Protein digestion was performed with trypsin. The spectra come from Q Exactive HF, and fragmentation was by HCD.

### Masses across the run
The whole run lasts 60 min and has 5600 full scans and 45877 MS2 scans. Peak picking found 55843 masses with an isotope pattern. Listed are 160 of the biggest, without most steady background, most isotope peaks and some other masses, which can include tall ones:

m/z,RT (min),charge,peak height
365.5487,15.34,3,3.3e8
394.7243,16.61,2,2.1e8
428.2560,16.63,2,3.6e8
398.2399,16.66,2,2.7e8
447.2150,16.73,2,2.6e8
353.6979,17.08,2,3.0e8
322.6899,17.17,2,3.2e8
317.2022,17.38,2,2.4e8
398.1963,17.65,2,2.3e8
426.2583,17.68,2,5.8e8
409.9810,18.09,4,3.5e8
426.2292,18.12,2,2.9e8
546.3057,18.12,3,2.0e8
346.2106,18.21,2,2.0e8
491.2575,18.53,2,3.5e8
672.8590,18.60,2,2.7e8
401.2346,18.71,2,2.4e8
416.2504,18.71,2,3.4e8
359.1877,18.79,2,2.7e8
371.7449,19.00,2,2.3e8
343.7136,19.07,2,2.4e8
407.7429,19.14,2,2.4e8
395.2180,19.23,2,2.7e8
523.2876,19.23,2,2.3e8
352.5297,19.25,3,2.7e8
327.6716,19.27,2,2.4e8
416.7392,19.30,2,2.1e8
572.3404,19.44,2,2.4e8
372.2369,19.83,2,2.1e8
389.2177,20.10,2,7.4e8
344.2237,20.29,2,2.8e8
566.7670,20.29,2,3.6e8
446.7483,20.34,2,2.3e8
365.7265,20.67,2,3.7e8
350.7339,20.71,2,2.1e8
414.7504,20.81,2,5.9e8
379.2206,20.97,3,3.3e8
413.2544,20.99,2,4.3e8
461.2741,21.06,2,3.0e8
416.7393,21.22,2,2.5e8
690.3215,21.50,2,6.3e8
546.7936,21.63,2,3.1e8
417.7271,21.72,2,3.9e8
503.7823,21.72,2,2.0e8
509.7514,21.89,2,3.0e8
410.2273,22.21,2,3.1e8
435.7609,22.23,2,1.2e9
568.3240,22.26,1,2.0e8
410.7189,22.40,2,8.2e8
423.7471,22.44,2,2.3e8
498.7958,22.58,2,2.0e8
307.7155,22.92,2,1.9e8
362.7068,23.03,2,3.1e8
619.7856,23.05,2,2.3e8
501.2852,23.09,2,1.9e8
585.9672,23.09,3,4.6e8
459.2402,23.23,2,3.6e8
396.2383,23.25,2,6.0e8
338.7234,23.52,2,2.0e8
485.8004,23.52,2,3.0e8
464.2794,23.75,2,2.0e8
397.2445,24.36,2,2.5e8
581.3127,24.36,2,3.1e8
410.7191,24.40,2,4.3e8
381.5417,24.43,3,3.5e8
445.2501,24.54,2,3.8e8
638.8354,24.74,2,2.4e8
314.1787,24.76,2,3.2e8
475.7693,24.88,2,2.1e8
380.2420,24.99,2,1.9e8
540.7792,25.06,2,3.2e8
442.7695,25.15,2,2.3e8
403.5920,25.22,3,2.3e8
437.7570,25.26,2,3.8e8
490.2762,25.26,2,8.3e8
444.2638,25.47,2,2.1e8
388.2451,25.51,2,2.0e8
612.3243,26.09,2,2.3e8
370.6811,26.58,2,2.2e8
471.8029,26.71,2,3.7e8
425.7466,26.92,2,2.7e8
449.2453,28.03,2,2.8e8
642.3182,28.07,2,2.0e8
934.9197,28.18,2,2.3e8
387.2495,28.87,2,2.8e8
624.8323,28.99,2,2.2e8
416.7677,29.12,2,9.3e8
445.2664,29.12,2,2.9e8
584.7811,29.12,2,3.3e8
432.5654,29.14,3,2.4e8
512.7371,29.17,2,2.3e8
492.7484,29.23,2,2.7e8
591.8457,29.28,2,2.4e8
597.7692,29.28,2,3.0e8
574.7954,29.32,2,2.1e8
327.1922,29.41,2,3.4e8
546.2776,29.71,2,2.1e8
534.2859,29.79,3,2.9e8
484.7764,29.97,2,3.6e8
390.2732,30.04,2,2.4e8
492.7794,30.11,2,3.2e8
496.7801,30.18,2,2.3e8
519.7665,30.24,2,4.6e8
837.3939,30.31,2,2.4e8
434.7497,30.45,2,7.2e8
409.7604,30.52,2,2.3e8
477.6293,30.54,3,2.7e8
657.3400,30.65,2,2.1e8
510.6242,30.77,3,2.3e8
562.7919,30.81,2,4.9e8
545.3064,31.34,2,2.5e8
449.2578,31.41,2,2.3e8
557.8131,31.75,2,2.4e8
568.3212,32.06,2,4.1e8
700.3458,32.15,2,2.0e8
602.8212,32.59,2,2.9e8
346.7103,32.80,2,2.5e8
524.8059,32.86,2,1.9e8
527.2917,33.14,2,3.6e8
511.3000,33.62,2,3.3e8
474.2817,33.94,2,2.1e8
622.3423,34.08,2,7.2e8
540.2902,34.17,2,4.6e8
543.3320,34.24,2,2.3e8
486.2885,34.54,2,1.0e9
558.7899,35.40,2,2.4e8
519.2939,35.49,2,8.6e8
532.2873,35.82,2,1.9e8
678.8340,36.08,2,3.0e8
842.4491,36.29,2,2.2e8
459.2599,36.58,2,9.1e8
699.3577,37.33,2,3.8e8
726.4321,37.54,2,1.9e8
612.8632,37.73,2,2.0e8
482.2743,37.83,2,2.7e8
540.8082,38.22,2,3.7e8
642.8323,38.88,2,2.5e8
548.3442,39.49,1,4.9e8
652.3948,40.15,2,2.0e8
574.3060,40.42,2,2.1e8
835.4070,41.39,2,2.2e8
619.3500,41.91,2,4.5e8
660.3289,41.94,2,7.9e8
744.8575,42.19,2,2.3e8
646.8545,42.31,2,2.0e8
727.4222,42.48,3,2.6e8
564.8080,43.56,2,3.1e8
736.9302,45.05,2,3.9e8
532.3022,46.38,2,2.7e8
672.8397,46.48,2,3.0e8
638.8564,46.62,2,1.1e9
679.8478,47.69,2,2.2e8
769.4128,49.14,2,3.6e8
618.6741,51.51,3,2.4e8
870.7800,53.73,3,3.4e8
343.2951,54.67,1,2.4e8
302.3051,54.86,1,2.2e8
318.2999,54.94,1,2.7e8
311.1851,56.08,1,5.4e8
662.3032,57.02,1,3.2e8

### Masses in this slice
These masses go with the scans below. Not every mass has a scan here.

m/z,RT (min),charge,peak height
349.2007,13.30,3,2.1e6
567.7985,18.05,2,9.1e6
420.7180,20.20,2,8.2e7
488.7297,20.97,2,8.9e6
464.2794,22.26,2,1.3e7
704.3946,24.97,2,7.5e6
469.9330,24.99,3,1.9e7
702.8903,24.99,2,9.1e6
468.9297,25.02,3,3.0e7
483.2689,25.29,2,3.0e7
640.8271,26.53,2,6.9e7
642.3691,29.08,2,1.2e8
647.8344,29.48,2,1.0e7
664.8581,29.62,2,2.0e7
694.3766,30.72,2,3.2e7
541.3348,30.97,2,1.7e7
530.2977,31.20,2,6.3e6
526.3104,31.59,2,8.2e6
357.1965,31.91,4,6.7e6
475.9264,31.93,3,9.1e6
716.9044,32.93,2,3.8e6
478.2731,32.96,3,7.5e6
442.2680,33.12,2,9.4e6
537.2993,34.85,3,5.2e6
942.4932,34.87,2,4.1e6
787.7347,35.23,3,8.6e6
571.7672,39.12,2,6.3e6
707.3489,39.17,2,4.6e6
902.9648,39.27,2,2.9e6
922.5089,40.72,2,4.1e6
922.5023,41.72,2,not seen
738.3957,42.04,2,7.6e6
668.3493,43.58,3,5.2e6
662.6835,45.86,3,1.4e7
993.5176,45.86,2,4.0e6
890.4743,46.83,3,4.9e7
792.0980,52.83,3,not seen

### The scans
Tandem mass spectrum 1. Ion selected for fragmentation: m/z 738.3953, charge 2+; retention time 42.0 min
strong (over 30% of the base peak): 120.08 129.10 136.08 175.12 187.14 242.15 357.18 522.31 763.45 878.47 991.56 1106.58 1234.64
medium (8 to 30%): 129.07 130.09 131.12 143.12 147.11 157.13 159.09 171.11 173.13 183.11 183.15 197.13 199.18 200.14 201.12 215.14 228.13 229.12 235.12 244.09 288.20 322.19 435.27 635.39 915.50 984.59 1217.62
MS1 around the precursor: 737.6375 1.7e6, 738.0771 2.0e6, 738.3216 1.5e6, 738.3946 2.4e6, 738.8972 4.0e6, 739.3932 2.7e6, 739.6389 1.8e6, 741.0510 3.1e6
Leading candidate: GALQDIDQLSLFR (0.99)
Peak identities:
175.12 → y1
322.19 → y2
435.27 → y3
522.31 → y4
635.39 → y5
763.45 → y6
878.47 → y7
991.56 → y8
1106.58 → y9
1234.64 → y10
129.07 → b2
242.15 → b3
1217.62 → y10-NH3
173.13 → internal LS-CO
183.11 → internal LS-H2O
201.12 → internal LS
229.12 → internal DI
244.09 → internal QD
357.18 → internal LQD
120.08 → immonium F

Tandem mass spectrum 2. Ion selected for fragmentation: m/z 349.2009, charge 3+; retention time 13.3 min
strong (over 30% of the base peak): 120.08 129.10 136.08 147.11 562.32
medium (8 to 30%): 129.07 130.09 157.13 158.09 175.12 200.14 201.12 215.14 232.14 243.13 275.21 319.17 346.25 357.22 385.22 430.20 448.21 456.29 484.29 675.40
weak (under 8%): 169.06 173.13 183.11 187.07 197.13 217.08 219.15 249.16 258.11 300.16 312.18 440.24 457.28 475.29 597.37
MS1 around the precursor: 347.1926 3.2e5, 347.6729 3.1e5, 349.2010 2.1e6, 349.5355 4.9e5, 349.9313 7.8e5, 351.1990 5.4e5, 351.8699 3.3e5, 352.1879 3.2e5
Leading candidate: LEGALSEAKK (0.99)
Peak identities:
147.11 → y1
275.21 → y2
346.25 → y3
475.29 → y4
562.32 → y5
675.40 → y6
243.13 → b2
300.16 → b3
129.10 → y1-H2O
130.09 → y1-NH3
457.28 → y4-H2O
215.14 → a2
258.11 → internal EGA

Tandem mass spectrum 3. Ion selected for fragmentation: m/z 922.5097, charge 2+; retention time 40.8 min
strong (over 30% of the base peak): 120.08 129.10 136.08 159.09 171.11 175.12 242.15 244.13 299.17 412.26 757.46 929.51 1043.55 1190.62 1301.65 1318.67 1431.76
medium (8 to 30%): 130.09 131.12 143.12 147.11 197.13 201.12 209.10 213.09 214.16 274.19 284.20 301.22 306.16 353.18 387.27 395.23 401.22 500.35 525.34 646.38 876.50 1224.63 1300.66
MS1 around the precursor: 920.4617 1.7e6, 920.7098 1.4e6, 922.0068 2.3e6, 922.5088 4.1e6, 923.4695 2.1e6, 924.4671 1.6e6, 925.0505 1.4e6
Leading candidate: LGLQLQFNGDQELLVR as its M+1 isotope (0.99)
Peak identities:
175.12 → y1
274.19 → y2
387.27 → y3
500.35 → y4
757.46 → y6
929.51 → y8
1043.55 → y9
1190.62 → y10
1318.67 → y11
1431.76 → y12
171.11 → b2
284.20 → b3
412.26 → b4
525.34 → b5
1300.66 → y11-H2O
1301.65 → y11-NH3
395.23 → b4-NH3
143.12 → a2
214.16 → internal LQ-CO
242.15 → internal LQ
299.17 → internal GLQ
120.08 → immonium F

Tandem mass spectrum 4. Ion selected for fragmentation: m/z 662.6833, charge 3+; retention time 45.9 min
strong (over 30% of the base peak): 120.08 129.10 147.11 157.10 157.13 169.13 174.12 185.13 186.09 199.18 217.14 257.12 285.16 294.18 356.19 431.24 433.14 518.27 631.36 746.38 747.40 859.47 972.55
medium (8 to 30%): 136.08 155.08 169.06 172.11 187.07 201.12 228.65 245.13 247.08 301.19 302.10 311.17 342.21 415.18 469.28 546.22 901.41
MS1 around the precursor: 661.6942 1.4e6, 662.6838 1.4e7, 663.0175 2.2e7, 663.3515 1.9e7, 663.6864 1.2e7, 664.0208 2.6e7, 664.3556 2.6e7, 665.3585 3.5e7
Leading candidate: VGQALMDADIIIDLSHFK (0.99)
Peak identities:
147.11 → y1
294.18 → y2
431.24 → y3
518.27 → y4
631.36 → y5
746.38 → y6
859.47 → y7
972.55 → y8
157.10 → b2
285.16 → b3
356.19 → b4
469.28 → b5
901.41 → b9
129.10 → a2
157.13 → internal AL-CO
185.13 → internal AL
186.09 → internal GQ
187.07 → internal DA
201.12 → internal LS
217.14 → internal LM-CO
245.13 → internal LM
247.08 → internal MD
257.12 → internal GQA
302.10 → internal DAD
415.18 → internal DADI
433.14 → internal MDAD
120.08 → immonium F

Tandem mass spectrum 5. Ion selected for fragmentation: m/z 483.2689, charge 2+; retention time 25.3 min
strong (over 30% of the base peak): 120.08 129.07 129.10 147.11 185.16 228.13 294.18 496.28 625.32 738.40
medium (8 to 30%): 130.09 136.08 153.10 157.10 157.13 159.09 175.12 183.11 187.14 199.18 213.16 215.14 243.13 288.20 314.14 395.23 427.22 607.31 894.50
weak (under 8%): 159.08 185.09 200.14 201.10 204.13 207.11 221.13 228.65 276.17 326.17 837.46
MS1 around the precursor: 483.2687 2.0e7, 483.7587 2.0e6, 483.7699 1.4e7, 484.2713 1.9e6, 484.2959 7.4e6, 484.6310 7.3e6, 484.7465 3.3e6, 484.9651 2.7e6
Leading candidate: AGVLETTFK (0.99)
Peak identities:
147.11 → y1
294.18 → y2
395.23 → y3
496.28 → y4
625.32 → y5
738.40 → y6
837.46 → y7
894.50 → y8
129.07 → b2
228.13 → b3
129.10 → y1-H2O
130.09 → y1-NH3
276.17 → y2-H2O
607.31 → y5-H2O
200.14 → a3
157.10 → internal GV
185.16 → internal VL-CO
213.16 → internal VL
215.14 → internal LE-CO
243.13 → internal LE
120.08 → immonium F

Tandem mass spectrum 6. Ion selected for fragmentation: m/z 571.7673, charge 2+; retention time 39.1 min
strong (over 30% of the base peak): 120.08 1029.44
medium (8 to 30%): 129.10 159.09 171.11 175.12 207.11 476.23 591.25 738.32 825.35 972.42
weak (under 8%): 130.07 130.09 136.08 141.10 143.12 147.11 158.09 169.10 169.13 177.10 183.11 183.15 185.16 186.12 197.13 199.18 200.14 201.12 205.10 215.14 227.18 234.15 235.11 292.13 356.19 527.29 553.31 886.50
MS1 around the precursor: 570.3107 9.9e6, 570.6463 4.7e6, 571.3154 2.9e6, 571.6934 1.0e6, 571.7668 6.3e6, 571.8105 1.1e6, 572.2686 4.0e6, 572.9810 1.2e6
Leading candidate: IGFSFDWDR (0.99)
Peak identities:
175.12 → y1
476.23 → y3
591.25 → y4
738.32 → y5
825.35 → y6
972.42 → y7
1029.44 → y8
171.11 → b2
158.09 → y1-NH3
143.12 → a2
177.10 → internal GF-CO
205.10 → internal GF
207.11 → internal FS-CO
235.11 → internal FS
292.13 → internal GFS
120.08 → immonium F
159.09 → immonium W

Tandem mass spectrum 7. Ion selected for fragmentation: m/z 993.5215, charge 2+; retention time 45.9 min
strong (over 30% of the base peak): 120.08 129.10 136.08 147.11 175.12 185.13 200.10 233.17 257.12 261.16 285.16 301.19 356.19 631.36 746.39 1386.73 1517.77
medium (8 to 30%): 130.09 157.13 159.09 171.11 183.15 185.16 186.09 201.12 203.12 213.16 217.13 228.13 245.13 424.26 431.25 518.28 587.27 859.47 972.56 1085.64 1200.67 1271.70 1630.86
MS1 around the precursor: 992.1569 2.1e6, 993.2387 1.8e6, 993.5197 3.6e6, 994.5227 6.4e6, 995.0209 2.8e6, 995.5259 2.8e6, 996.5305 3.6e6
Same neutral mass as scan 4, at another charge and at about the same time. The peaks in common include scan 4's b4, y1, y3, y4, y5, y6, y7 and y8.
Leading candidate: VGQALMDADIIIDLSHFK (0.99)
Peak identities:
147.11 → y1
431.25 → y3
518.28 → y4
631.36 → y5
746.39 → y6
859.47 → y7
972.56 → y8
1085.64 → y9
1200.67 → y10
1271.70 → y11
1386.73 → y12
1517.77 → y13
1630.86 → y14
285.16 → b3
356.19 → b4
130.09 → y1-NH3
129.10 → a2
157.13 → internal AL-CO
185.13 → internal AL
186.09 → internal GQ
200.10 → internal QA
201.12 → internal LS
257.12 → internal GQA
120.08 → immonium F

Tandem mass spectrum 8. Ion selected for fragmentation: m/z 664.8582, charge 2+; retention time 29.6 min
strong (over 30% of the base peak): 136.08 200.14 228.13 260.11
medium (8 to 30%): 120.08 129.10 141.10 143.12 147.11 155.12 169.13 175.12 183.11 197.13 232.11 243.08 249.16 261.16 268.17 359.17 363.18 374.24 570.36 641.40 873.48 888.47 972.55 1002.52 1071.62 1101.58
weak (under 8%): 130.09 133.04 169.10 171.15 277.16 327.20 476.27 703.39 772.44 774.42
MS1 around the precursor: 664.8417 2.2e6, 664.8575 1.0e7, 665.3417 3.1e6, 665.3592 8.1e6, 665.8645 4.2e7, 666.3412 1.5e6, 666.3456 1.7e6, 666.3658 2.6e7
Leading candidate: NIVNNANLIGMR (0.99)
Peak identities:
175.12 → y1
363.18 → y3
476.27 → y4
703.39 → y6
774.42 → y7
888.47 → y8
1002.52 → y9
1101.58 → y10
228.13 → b2
327.20 → b3
200.14 → a2

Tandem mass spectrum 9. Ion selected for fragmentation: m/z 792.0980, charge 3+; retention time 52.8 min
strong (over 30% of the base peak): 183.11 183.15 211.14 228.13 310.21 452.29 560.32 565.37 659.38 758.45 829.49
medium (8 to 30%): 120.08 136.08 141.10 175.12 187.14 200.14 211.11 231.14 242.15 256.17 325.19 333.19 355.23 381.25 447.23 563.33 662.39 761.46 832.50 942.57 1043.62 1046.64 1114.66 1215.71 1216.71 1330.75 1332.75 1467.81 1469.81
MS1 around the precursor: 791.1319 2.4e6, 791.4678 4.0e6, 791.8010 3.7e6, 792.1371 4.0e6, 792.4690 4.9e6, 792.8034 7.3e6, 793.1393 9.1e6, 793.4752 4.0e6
Leading candidate: LGALPAGTSGEAETELRSFIAKR (0.30) or GLAHAIRLLLEYTETPYQER as its M+1 isotope (0.15)
More than one sequence is compatible with the scan.
Peak identities under the best match:
175.12 → y1
242.15 → b3
355.23 → b4
452.29 → b5
120.08 → immonium F

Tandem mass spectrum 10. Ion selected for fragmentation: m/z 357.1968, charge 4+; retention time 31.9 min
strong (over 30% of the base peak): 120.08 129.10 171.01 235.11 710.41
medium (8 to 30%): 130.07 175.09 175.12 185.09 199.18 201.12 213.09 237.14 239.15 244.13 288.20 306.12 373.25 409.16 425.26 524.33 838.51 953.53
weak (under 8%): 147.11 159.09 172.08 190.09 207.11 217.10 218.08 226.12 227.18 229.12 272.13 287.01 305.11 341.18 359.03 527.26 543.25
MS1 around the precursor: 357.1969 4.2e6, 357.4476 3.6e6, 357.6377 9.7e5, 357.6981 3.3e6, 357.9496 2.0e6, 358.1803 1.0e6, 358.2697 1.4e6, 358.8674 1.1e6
Leading candidate: IDFPDKWVHLR (0.99)
Peak identities:
175.12 → y1
288.20 → y2
425.26 → y3
524.33 → y4
710.41 → y5
838.51 → y6
953.53 → y7
229.12 → b2
201.12 → a2
341.18 → internal PDK
527.26 → internal PDKW
120.08 → immonium F
159.09 → immonium W

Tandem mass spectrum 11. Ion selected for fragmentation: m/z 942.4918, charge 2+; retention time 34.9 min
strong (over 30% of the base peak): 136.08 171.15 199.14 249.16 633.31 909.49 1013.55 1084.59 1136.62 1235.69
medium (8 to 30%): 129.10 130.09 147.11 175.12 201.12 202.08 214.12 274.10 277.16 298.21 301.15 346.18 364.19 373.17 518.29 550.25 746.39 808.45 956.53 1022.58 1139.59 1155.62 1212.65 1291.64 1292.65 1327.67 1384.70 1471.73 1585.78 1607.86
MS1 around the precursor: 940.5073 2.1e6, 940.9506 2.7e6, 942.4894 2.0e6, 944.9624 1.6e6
Leading candidate: YLSADVVNITSSTSSIVK (0.90)
Peak identities:
147.11 → y1
808.45 → y8
909.49 → y9
1022.58 → y10
1136.62 → y11
1235.69 → y12
1607.86 → y16
277.16 → b2
364.19 → b3
550.25 → b5
129.10 → y1-H2O
130.09 → y1-NH3
346.18 → b3-H2O
249.16 → a2
274.10 → internal SAD
373.17 → internal SADV
136.08 → immonium Y

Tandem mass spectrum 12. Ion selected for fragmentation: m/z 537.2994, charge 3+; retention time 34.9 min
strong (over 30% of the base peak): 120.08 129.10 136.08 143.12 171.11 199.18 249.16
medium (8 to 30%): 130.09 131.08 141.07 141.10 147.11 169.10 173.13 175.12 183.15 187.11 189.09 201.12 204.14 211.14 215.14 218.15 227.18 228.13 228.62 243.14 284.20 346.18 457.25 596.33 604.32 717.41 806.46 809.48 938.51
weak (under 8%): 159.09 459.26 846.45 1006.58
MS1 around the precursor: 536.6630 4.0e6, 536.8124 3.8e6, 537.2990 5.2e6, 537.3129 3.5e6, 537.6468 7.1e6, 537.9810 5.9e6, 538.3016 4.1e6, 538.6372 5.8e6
Leading candidate: LGGTQFSLPIHIGNR (0.99)
Peak identities:
175.12 → y1
346.18 → y3
459.26 → y4
596.33 → y5
806.46 → y7
1006.58 → y9
171.11 → b2
228.13 → b3
143.12 → a2
120.08 → immonium F

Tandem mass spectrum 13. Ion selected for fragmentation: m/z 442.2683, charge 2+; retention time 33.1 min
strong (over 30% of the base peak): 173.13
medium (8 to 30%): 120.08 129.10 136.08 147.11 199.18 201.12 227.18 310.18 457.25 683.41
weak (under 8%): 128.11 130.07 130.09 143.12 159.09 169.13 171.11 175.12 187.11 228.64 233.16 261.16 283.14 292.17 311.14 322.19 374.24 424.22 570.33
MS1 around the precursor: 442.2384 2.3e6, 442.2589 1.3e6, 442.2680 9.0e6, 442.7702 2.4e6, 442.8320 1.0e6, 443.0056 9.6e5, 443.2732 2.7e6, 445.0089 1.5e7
Leading candidate: SIIIFYK (0.99)
Peak identities:
147.11 → y1
310.18 → y2
457.25 → y3
570.33 → y4
683.41 → y5
201.12 → b2
129.10 → y1-H2O
130.09 → y1-NH3
292.17 → y2-H2O
173.13 → a2
199.18 → internal II-CO
227.18 → internal II
233.16 → internal IF-CO
261.16 → internal IF
283.14 → internal FY-CO
311.14 → internal FY
374.24 → internal IIF
424.22 → internal IFY
120.08 → immonium F
136.08 → immonium Y

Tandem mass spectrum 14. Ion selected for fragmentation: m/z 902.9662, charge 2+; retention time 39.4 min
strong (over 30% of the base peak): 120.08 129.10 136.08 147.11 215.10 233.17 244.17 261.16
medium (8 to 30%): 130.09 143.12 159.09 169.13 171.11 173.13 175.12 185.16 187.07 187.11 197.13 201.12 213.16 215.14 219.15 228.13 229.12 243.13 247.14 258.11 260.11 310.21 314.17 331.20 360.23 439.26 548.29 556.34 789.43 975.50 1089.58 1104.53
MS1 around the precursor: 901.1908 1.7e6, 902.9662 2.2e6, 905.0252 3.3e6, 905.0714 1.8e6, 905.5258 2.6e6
Leading candidate: QEIFQEQLGAIPEFR (0.90)
Peak identities:
175.12 → y1
548.29 → y4
789.43 → y7
258.11 → b2
120.08 → immonium F

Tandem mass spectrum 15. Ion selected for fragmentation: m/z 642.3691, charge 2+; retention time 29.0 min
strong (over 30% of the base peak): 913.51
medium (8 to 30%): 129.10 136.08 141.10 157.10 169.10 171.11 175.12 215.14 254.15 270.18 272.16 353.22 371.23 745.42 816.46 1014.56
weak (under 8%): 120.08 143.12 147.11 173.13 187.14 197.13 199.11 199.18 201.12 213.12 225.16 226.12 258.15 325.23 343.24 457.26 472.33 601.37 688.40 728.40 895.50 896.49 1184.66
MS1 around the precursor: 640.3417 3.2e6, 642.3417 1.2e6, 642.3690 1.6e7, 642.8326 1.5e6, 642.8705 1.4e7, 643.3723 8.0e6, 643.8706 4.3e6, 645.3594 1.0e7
Leading candidate: VGLTPAGSEALIR (0.99)
Peak identities:
175.12 → y1
472.33 → y4
601.37 → y5
688.40 → y6
745.42 → y7
816.46 → y8
913.51 → y9
457.26 → y9++
1014.56 → y10
1184.66 → y12
157.10 → b2
270.18 → b3
371.23 → b4
728.40 → y7-NH3
895.50 → y9-H2O
896.49 → y9-NH3
353.22 → b4-H2O
129.10 → a2
343.24 → a4
141.10 → internal PA-CO
143.12 → internal GL-CO
169.10 → internal PA
171.11 → internal GL
187.14 → internal LT-CO
197.13 → internal LT-H2O
199.11 → internal TP
215.14 → internal LT
226.12 → internal PAG
254.15 → internal GLT-H2O
272.16 → internal GLT

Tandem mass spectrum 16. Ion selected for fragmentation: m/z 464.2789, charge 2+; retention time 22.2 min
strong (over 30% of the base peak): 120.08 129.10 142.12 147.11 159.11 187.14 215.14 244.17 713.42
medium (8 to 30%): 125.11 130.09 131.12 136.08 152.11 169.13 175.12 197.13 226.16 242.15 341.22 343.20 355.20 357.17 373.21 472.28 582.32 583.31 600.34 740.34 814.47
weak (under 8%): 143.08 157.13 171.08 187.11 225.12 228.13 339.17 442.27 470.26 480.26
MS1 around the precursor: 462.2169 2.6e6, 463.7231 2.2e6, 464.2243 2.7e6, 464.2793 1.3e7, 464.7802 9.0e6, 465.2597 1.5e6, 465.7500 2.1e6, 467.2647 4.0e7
Leading candidate: LTIQVEPK (0.99)
Peak identities:
147.11 → y1
244.17 → y2
373.21 → y3
472.28 → y4
600.34 → y5
713.42 → y6
814.47 → y7
215.14 → b2
129.10 → y1-H2O
130.09 → y1-NH3
226.16 → y2-H2O
355.20 → y3-H2O
582.32 → y5-H2O
583.31 → y5-NH3
197.13 → b2-H2O
187.14 → a2
228.13 → internal QV
242.15 → internal IQ
339.17 → internal QVE-H2O
341.22 → internal IQV
343.20 → internal TIQ
357.17 → internal QVE
442.27 → internal TIQV
470.26 → internal IQVE

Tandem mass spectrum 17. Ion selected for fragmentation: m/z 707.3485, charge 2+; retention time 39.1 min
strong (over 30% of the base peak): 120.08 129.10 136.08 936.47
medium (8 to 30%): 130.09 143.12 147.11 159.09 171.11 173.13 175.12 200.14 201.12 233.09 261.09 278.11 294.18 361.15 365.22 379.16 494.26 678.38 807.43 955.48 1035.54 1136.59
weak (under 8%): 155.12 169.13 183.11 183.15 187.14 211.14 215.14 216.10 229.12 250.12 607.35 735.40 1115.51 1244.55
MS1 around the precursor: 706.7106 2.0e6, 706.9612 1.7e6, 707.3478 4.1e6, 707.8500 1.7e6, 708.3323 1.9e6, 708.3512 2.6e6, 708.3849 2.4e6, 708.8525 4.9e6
Leading candidate: YNTVEEAIEAFK (0.99)
Peak identities:
147.11 → y1
294.18 → y2
365.22 → y3
494.26 → y4
607.35 → y5
678.38 → y6
807.43 → y7
936.47 → y8
1035.54 → y9
1136.59 → y10
278.11 → b2
379.16 → b3
129.10 → y1-H2O
130.09 → y1-NH3
261.09 → b2-NH3
361.15 → b3-H2O
250.12 → a2
173.13 → internal TV-CO
183.11 → internal TV-H2O
201.12 → internal TV
216.10 → internal NT
229.12 → internal VE
120.08 → immonium F
136.08 → immonium Y

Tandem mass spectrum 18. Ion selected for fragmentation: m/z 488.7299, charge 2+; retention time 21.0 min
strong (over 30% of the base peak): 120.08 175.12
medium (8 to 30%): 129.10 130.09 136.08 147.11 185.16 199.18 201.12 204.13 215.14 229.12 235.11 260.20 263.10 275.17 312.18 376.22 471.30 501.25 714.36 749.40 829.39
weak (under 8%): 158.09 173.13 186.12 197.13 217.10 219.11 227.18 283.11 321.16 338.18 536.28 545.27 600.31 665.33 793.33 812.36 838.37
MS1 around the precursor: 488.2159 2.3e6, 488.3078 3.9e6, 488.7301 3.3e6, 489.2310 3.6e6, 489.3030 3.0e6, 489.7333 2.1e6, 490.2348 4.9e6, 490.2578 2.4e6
Leading candidate: FDNVYYR (0.99)
Peak identities:
175.12 → y1
338.18 → y2
501.25 → y3
600.31 → y4
714.36 → y5
829.39 → y6
263.10 → b2
158.09 → y1-NH3
321.16 → y2-NH3
812.36 → y6-NH3
235.11 → a2
120.08 → immonium F
136.08 → immonium Y

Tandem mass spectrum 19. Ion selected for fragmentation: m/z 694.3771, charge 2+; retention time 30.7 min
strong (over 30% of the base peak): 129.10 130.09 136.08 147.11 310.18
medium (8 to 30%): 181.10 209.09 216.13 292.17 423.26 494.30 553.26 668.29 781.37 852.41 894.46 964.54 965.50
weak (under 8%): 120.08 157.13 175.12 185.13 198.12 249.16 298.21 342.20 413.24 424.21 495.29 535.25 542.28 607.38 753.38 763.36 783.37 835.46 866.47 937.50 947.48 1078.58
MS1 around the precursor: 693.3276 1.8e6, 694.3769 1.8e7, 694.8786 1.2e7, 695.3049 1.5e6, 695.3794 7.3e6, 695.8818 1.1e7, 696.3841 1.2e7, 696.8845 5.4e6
Leading candidate: [Gln->pyro-Glu]-QPSKEDIIAIYK (0.99)
Peak identities:
147.11 → y1
310.18 → y2
423.26 → y3
494.30 → y4
607.38 → y5
964.54 → y8
209.09 → b2
553.26 → b5
668.29 → b6
781.37 → b7
894.46 → b8
965.50 → b9
1078.58 → b10
129.10 → y1-H2O
130.09 → y1-NH3
292.17 → y2-H2O
535.25 → b5-H2O
763.36 → b7-H2O
947.48 → b9-H2O
181.10 → a2
753.38 → a7
866.47 → a8
937.50 → a9
157.13 → internal IA-CO
185.13 → internal IA
198.12 → internal SK-H2O
216.13 → internal SK
298.21 → internal IIA
342.20 → internal DII
413.24 → internal DIIA
136.08 → immonium Y

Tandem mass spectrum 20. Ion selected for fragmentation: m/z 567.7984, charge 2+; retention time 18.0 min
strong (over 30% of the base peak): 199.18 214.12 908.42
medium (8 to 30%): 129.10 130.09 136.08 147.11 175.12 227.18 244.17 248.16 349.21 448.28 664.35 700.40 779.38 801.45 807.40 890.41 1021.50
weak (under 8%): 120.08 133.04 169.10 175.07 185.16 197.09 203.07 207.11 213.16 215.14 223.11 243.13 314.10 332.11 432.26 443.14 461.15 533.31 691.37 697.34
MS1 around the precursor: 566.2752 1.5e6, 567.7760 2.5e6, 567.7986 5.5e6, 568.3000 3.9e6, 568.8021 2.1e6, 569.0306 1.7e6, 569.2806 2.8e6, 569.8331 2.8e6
Leading candidate: LLEDSEVTTK (0.99)
Peak identities:
147.11 → y1
248.16 → y2
349.21 → y3
448.28 → y4
664.35 → y6
779.38 → y7
908.42 → y8
1021.50 → y9
227.18 → b2
129.10 → y1-H2O
130.09 → y1-NH3
890.41 → y8-H2O
199.18 → a2
175.07 → internal DS-CO
203.07 → internal DS
215.14 → internal LE-CO
243.13 → internal LE
314.10 → internal EDS-H2O
332.11 → internal EDS
461.15 → internal EDSE

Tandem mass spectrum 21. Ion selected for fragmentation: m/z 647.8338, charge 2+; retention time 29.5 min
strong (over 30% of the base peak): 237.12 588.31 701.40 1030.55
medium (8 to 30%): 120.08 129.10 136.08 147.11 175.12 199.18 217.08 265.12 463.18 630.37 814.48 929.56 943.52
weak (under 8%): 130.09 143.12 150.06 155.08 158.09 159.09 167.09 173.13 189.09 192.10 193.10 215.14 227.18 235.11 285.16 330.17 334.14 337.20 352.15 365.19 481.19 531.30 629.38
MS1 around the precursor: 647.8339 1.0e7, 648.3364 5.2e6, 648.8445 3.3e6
Leading candidate: unknown

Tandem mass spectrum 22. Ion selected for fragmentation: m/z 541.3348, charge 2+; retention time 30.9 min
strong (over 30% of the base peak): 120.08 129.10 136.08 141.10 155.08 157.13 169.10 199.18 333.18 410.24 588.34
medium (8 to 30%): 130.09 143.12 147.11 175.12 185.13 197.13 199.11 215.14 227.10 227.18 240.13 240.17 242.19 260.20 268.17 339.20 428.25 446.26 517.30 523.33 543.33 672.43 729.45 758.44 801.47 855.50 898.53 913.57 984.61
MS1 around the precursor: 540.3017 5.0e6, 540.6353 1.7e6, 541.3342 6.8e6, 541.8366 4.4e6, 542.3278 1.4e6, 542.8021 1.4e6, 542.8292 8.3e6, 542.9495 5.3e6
Leading candidate: PAALVEAGILK (0.99)
Peak identities:
147.11 → y1
260.20 → y2
729.45 → y7
913.57 → y9
984.61 → y10
169.10 → b2
240.13 → b3
129.10 → y1-H2O
130.09 → y1-NH3
242.19 → y2-H2O
141.10 → a2

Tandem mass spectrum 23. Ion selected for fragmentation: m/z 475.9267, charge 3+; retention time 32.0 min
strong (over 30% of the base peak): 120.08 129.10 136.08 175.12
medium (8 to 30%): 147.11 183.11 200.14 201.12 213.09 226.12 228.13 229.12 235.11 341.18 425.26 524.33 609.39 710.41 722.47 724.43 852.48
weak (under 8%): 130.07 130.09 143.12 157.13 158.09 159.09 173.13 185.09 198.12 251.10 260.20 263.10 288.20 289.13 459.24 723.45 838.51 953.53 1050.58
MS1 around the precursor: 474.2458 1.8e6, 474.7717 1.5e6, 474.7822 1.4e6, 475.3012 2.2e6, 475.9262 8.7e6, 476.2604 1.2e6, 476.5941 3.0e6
Same neutral mass as scan 10, in a different charge state and at about the same time. Recurring here: scan 10's b2, y1, y2, y3, y4, y5, y6 and y7.
Leading candidate: IDFPDKWVHLR (0.99)
Peak identities:
175.12 → y1
288.20 → y2
425.26 → y3
524.33 → y4
710.41 → y5
838.51 → y6
953.53 → y7
1050.58 → y8
229.12 → b2
158.09 → y1-NH3
201.12 → a2
185.09 → internal PD-CO
213.09 → internal PD
235.11 → internal DF-CO
263.10 → internal DF
120.08 → immonium F
159.09 → immonium W

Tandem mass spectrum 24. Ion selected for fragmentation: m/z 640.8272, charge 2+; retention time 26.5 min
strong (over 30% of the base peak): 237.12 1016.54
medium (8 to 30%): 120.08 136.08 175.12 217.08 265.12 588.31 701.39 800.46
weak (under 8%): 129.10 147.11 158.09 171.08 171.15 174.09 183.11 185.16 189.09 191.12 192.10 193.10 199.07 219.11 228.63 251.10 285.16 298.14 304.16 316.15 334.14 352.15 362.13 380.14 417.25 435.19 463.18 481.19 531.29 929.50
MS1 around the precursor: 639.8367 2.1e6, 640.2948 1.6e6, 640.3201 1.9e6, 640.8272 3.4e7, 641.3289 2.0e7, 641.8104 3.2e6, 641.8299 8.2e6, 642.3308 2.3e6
Leading candidate: TYSEVIGNIER (0.99)
Peak identities:
175.12 → y1
304.16 → y2
417.25 → y3
531.29 → y4
588.31 → y5
701.39 → y6
800.46 → y7
929.50 → y8
1016.54 → y9
265.12 → b2
352.15 → b3
481.19 → b4
158.09 → y1-NH3
334.14 → b3-H2O
463.18 → b4-H2O
237.12 → a2
189.09 → internal SE-CO
199.07 → internal SE-H2O
217.08 → internal SE
251.10 → internal YS
285.16 → internal IGN
298.14 → internal SEV-H2O
316.15 → internal SEV
362.13 → internal YSE-H2O
380.14 → internal YSE
136.08 → immonium Y

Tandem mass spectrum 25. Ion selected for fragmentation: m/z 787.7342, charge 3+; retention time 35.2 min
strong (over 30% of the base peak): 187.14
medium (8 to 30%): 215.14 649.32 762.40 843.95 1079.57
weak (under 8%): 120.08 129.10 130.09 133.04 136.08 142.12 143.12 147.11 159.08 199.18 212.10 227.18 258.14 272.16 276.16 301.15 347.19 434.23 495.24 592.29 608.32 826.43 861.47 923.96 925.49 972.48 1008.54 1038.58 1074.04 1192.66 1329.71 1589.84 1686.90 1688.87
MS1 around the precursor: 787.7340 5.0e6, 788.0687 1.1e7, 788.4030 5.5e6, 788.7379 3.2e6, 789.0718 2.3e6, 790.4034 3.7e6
Leading candidate: TLGTAAC[Carbamidomethyl]PPYHIAFVIGGTSAEK (0.99)
Peak identities:
147.11 → y1
276.16 → y2
347.19 → y3
434.23 → y4
592.29 → y6
649.32 → y7
762.40 → y8
861.47 → y9
1008.54 → y10
1079.57 → y11
1192.66 → y12
1329.71 → y13
1589.84 → y15
1686.90 → y16
843.95 → y16++
923.96 → y17++
1074.04 → y21++
215.14 → b2
272.16 → b3
129.10 → y1-H2O
130.09 → y1-NH3
258.14 → y2-H2O
187.14 → a2
159.08 → internal GT
301.15 → internal GTAA
495.24 → internal PPYH
608.32 → internal PPYHI
120.08 → immonium F
133.04 → immonium C(cam)
136.08 → immonium Y

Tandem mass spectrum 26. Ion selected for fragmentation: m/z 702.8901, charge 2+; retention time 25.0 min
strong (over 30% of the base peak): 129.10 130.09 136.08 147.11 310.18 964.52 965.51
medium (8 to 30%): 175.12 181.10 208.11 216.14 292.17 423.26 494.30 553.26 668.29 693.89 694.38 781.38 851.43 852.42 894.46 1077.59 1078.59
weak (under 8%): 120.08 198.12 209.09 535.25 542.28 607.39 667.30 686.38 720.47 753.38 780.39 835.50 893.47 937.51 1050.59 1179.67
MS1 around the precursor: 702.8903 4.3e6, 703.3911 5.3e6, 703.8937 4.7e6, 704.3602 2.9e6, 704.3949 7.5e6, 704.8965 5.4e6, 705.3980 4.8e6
Against scan 19, this peptide measures about 17.03 Da heavier. Recurring here: that scan's y1, y2, y3, y4 and y5.
Leading candidate: QPSKEDIIAIYK (0.99)
Peak identities:
147.11 → y1
310.18 → y2
423.26 → y3
494.30 → y4
607.39 → y5
720.47 → y6
835.50 → y7
1179.67 → y10
129.10 → y1-H2O
130.09 → y1-NH3
292.17 → y2-H2O
208.11 → b2-H2O
209.09 → b2-NH3
553.26 → b5-NH3
667.30 → b6-H2O
668.29 → b6-NH3
780.39 → b7-H2O
781.38 → b7-NH3
893.47 → b8-H2O
894.46 → b8-NH3
965.51 → b9-NH3
1077.59 → b10-H2O
1078.59 → b10-NH3
198.12 → a2
693.89 → prec-H2O++
694.38 → prec-NH3++
216.14 → internal SK
136.08 → immonium Y

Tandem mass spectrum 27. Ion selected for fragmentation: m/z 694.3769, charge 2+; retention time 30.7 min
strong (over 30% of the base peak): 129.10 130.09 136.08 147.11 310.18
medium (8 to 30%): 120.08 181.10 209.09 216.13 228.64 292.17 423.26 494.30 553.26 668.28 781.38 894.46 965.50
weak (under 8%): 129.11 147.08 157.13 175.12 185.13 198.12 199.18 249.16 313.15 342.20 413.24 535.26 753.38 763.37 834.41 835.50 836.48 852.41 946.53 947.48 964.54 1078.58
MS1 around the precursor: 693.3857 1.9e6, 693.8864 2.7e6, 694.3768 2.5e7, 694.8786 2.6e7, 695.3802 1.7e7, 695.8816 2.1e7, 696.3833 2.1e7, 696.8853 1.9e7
Same precursor as scan 19 and at about the same time. Recurring here: that scan's b8, b9, b10, y1, y2, y3, y4 and y8.
Leading candidate: [Gln->pyro-Glu]-QPSKEDIIAIYK (0.99)
Peak identities:
147.11 → y1
310.18 → y2
423.26 → y3
494.30 → y4
835.50 → y7
964.54 → y8
209.09 → b2
553.26 → b5
668.28 → b6
781.38 → b7
894.46 → b8
965.50 → b9
1078.58 → b10
129.10 → y1-H2O
130.09 → y1-NH3
292.17 → y2-H2O
946.53 → y8-H2O
535.26 → b5-H2O
763.37 → b7-H2O
947.48 → b9-H2O
181.10 → a2
753.38 → a7
157.13 → internal IA-CO
185.13 → internal IA
198.12 → internal SK-H2O
216.13 → internal SK
342.20 → internal DII
413.24 → internal DIIA
136.08 → immonium Y

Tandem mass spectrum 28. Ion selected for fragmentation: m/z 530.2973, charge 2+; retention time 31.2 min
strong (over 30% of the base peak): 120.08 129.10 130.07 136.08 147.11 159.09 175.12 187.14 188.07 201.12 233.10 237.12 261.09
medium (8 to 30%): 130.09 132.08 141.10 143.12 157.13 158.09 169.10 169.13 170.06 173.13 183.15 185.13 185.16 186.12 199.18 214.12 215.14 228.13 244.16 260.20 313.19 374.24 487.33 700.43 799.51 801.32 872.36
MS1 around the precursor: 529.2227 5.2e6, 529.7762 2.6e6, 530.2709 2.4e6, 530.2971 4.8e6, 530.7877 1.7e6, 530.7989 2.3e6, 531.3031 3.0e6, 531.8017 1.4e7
Leading candidate: MEVNVLNIK (0.99)
Peak identities:
147.11 → y1
260.20 → y2
374.24 → y3
487.33 → y4
244.16 → y4++
700.43 → y6
799.51 → y7
261.09 → b2
129.10 → y1-H2O
130.09 → y1-NH3
233.10 → a2
313.19 → internal VNV

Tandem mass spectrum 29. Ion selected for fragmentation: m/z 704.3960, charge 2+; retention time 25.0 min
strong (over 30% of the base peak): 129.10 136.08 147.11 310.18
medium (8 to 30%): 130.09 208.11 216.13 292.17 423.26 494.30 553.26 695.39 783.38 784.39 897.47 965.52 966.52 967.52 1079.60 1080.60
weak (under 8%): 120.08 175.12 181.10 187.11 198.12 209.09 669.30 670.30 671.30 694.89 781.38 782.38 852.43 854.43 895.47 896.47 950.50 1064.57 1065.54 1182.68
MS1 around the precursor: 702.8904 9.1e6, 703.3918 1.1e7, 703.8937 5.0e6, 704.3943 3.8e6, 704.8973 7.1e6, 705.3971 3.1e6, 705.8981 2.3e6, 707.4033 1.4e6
Leading candidate: QPSKEDIIAIYK as its M+3 isotope (0.90)
Peak identities:
147.11 → y1
310.18 → y2
423.26 → y3
494.30 → y4
129.10 → y1-H2O
130.09 → y1-NH3
292.17 → y2-H2O
208.11 → b2-H2O
209.09 → b2-NH3
553.26 → b5-NH3
781.38 → b7-NH3
198.12 → a2
216.13 → internal SK
136.08 → immonium Y
782.38 → b7-NH3 isotope
783.38 → b7-NH3 2nd isotope
784.39 → b7-NH3 3rd isotope

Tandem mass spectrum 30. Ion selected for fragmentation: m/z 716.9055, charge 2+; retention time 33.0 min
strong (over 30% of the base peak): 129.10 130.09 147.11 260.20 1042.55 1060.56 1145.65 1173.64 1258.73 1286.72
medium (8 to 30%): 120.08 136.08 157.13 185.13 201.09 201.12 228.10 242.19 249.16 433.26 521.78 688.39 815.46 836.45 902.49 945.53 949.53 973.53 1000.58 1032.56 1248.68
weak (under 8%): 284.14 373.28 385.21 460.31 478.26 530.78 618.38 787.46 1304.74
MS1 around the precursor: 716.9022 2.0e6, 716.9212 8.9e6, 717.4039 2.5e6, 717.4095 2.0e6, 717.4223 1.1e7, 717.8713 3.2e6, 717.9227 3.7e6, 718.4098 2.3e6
Leading candidate: AIAEVLKDEGFIK (0.99)
Peak identities:
147.11 → y1
260.20 → y2
836.45 → y7
949.53 → y8
1248.68 → y11
185.13 → b2
385.21 → b4
129.10 → y1-H2O
130.09 → y1-NH3
242.19 → y2-H2O
157.13 → a2
120.08 → immonium F

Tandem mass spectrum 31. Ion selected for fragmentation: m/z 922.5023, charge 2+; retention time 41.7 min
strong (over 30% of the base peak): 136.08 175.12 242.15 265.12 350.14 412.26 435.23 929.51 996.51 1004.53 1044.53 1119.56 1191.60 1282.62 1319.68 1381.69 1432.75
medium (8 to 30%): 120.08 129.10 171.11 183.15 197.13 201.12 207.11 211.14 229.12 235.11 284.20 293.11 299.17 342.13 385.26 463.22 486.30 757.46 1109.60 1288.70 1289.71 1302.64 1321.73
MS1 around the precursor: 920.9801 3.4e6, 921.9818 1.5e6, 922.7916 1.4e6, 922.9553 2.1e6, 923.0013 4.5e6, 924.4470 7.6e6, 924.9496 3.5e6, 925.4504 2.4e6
Leading candidate: LGLQLQFN[Deamidated]GDQELLVR (0.99)
Peak identities:
175.12 → y1
757.46 → y6
929.51 → y8
1044.53 → y9
1191.60 → y10
1432.75 → y12
171.11 → b2
284.20 → b3
412.26 → b4
1302.64 → y11-NH3
299.17 → internal GLQ
120.08 → immonium F

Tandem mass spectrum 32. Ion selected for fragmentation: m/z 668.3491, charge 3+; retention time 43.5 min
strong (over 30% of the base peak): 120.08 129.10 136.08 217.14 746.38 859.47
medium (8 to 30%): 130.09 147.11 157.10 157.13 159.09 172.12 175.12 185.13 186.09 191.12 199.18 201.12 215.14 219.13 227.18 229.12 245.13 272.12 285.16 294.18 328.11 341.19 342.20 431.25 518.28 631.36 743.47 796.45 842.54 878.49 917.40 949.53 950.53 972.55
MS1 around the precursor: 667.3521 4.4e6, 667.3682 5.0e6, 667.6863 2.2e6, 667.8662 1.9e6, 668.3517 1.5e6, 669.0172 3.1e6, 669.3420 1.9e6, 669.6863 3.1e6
Leading candidate: VGQALM[Oxidation]DADIIIDLSHFK as its M+1 isotope (0.99)
Peak identities:
147.11 → y1
294.18 → y2
431.25 → y3
518.28 → y4
631.36 → y5
746.38 → y6
859.47 → y7
972.55 → y8
157.10 → b2
285.16 → b3
917.40 → b9
130.09 → y1-NH3
129.10 → a2
157.13 → internal AL-CO
185.13 → internal AL
186.09 → internal GQ
199.18 → internal II-CO
201.12 → internal LS
227.18 → internal II
229.12 → internal DI
342.20 → internal DII
120.08 → immonium F

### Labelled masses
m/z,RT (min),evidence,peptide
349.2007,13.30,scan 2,LEGALSEAKK
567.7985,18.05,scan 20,LLEDSEVTTK
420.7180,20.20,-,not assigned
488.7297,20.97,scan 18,FDNVYYR
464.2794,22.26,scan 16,LTIQVEPK
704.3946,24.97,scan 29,QPSKEDIIAIYK as its M+3 isotope
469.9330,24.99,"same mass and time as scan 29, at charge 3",QPSKEDIIAIYK as its M+3 isotope
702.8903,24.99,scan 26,QPSKEDIIAIYK
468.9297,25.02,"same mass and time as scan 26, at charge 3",QPSKEDIIAIYK
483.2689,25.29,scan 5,AGVLETTFK
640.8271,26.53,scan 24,TYSEVIGNIER
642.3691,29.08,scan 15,VGLTPAGSEALIR
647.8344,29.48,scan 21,not assigned
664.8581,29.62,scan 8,NIVNNANLIGMR
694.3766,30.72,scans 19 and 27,[Gln->pyro-Glu]-QPSKEDIIAIYK
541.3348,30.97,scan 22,PAALVEAGILK
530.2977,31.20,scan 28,MEVNVLNIK
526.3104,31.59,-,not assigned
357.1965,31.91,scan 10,IDFPDKWVHLR
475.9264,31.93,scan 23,IDFPDKWVHLR
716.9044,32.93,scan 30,AIAEVLKDEGFIK
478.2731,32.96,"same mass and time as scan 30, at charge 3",AIAEVLKDEGFIK
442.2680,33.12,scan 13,SIIIFYK
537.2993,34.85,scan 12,LGGTQFSLPIHIGNR
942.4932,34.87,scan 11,YLSADVVNITSSTSSIVK
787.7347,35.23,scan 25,TLGTAAC[Carbamidomethyl]PPYHIAFVIGGTSAEK
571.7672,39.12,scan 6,IGFSFDWDR
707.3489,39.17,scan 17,YNTVEEAIEAFK
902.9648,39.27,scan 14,QEIFQEQLGAIPEFR
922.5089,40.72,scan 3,LGLQLQFNGDQELLVR as its M+1 isotope
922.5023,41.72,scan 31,LGLQLQFN[Deamidated]GDQELLVR
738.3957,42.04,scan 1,GALQDIDQLSLFR
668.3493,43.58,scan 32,VGQALM[Oxidation]DADIIIDLSHFK as its M+1 isotope
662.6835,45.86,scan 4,VGQALMDADIIIDLSHFK
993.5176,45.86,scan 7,VGQALMDADIIIDLSHFK
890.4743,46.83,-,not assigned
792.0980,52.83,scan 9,LGALPAGTSGEAETELRSFIAKR (only a guess)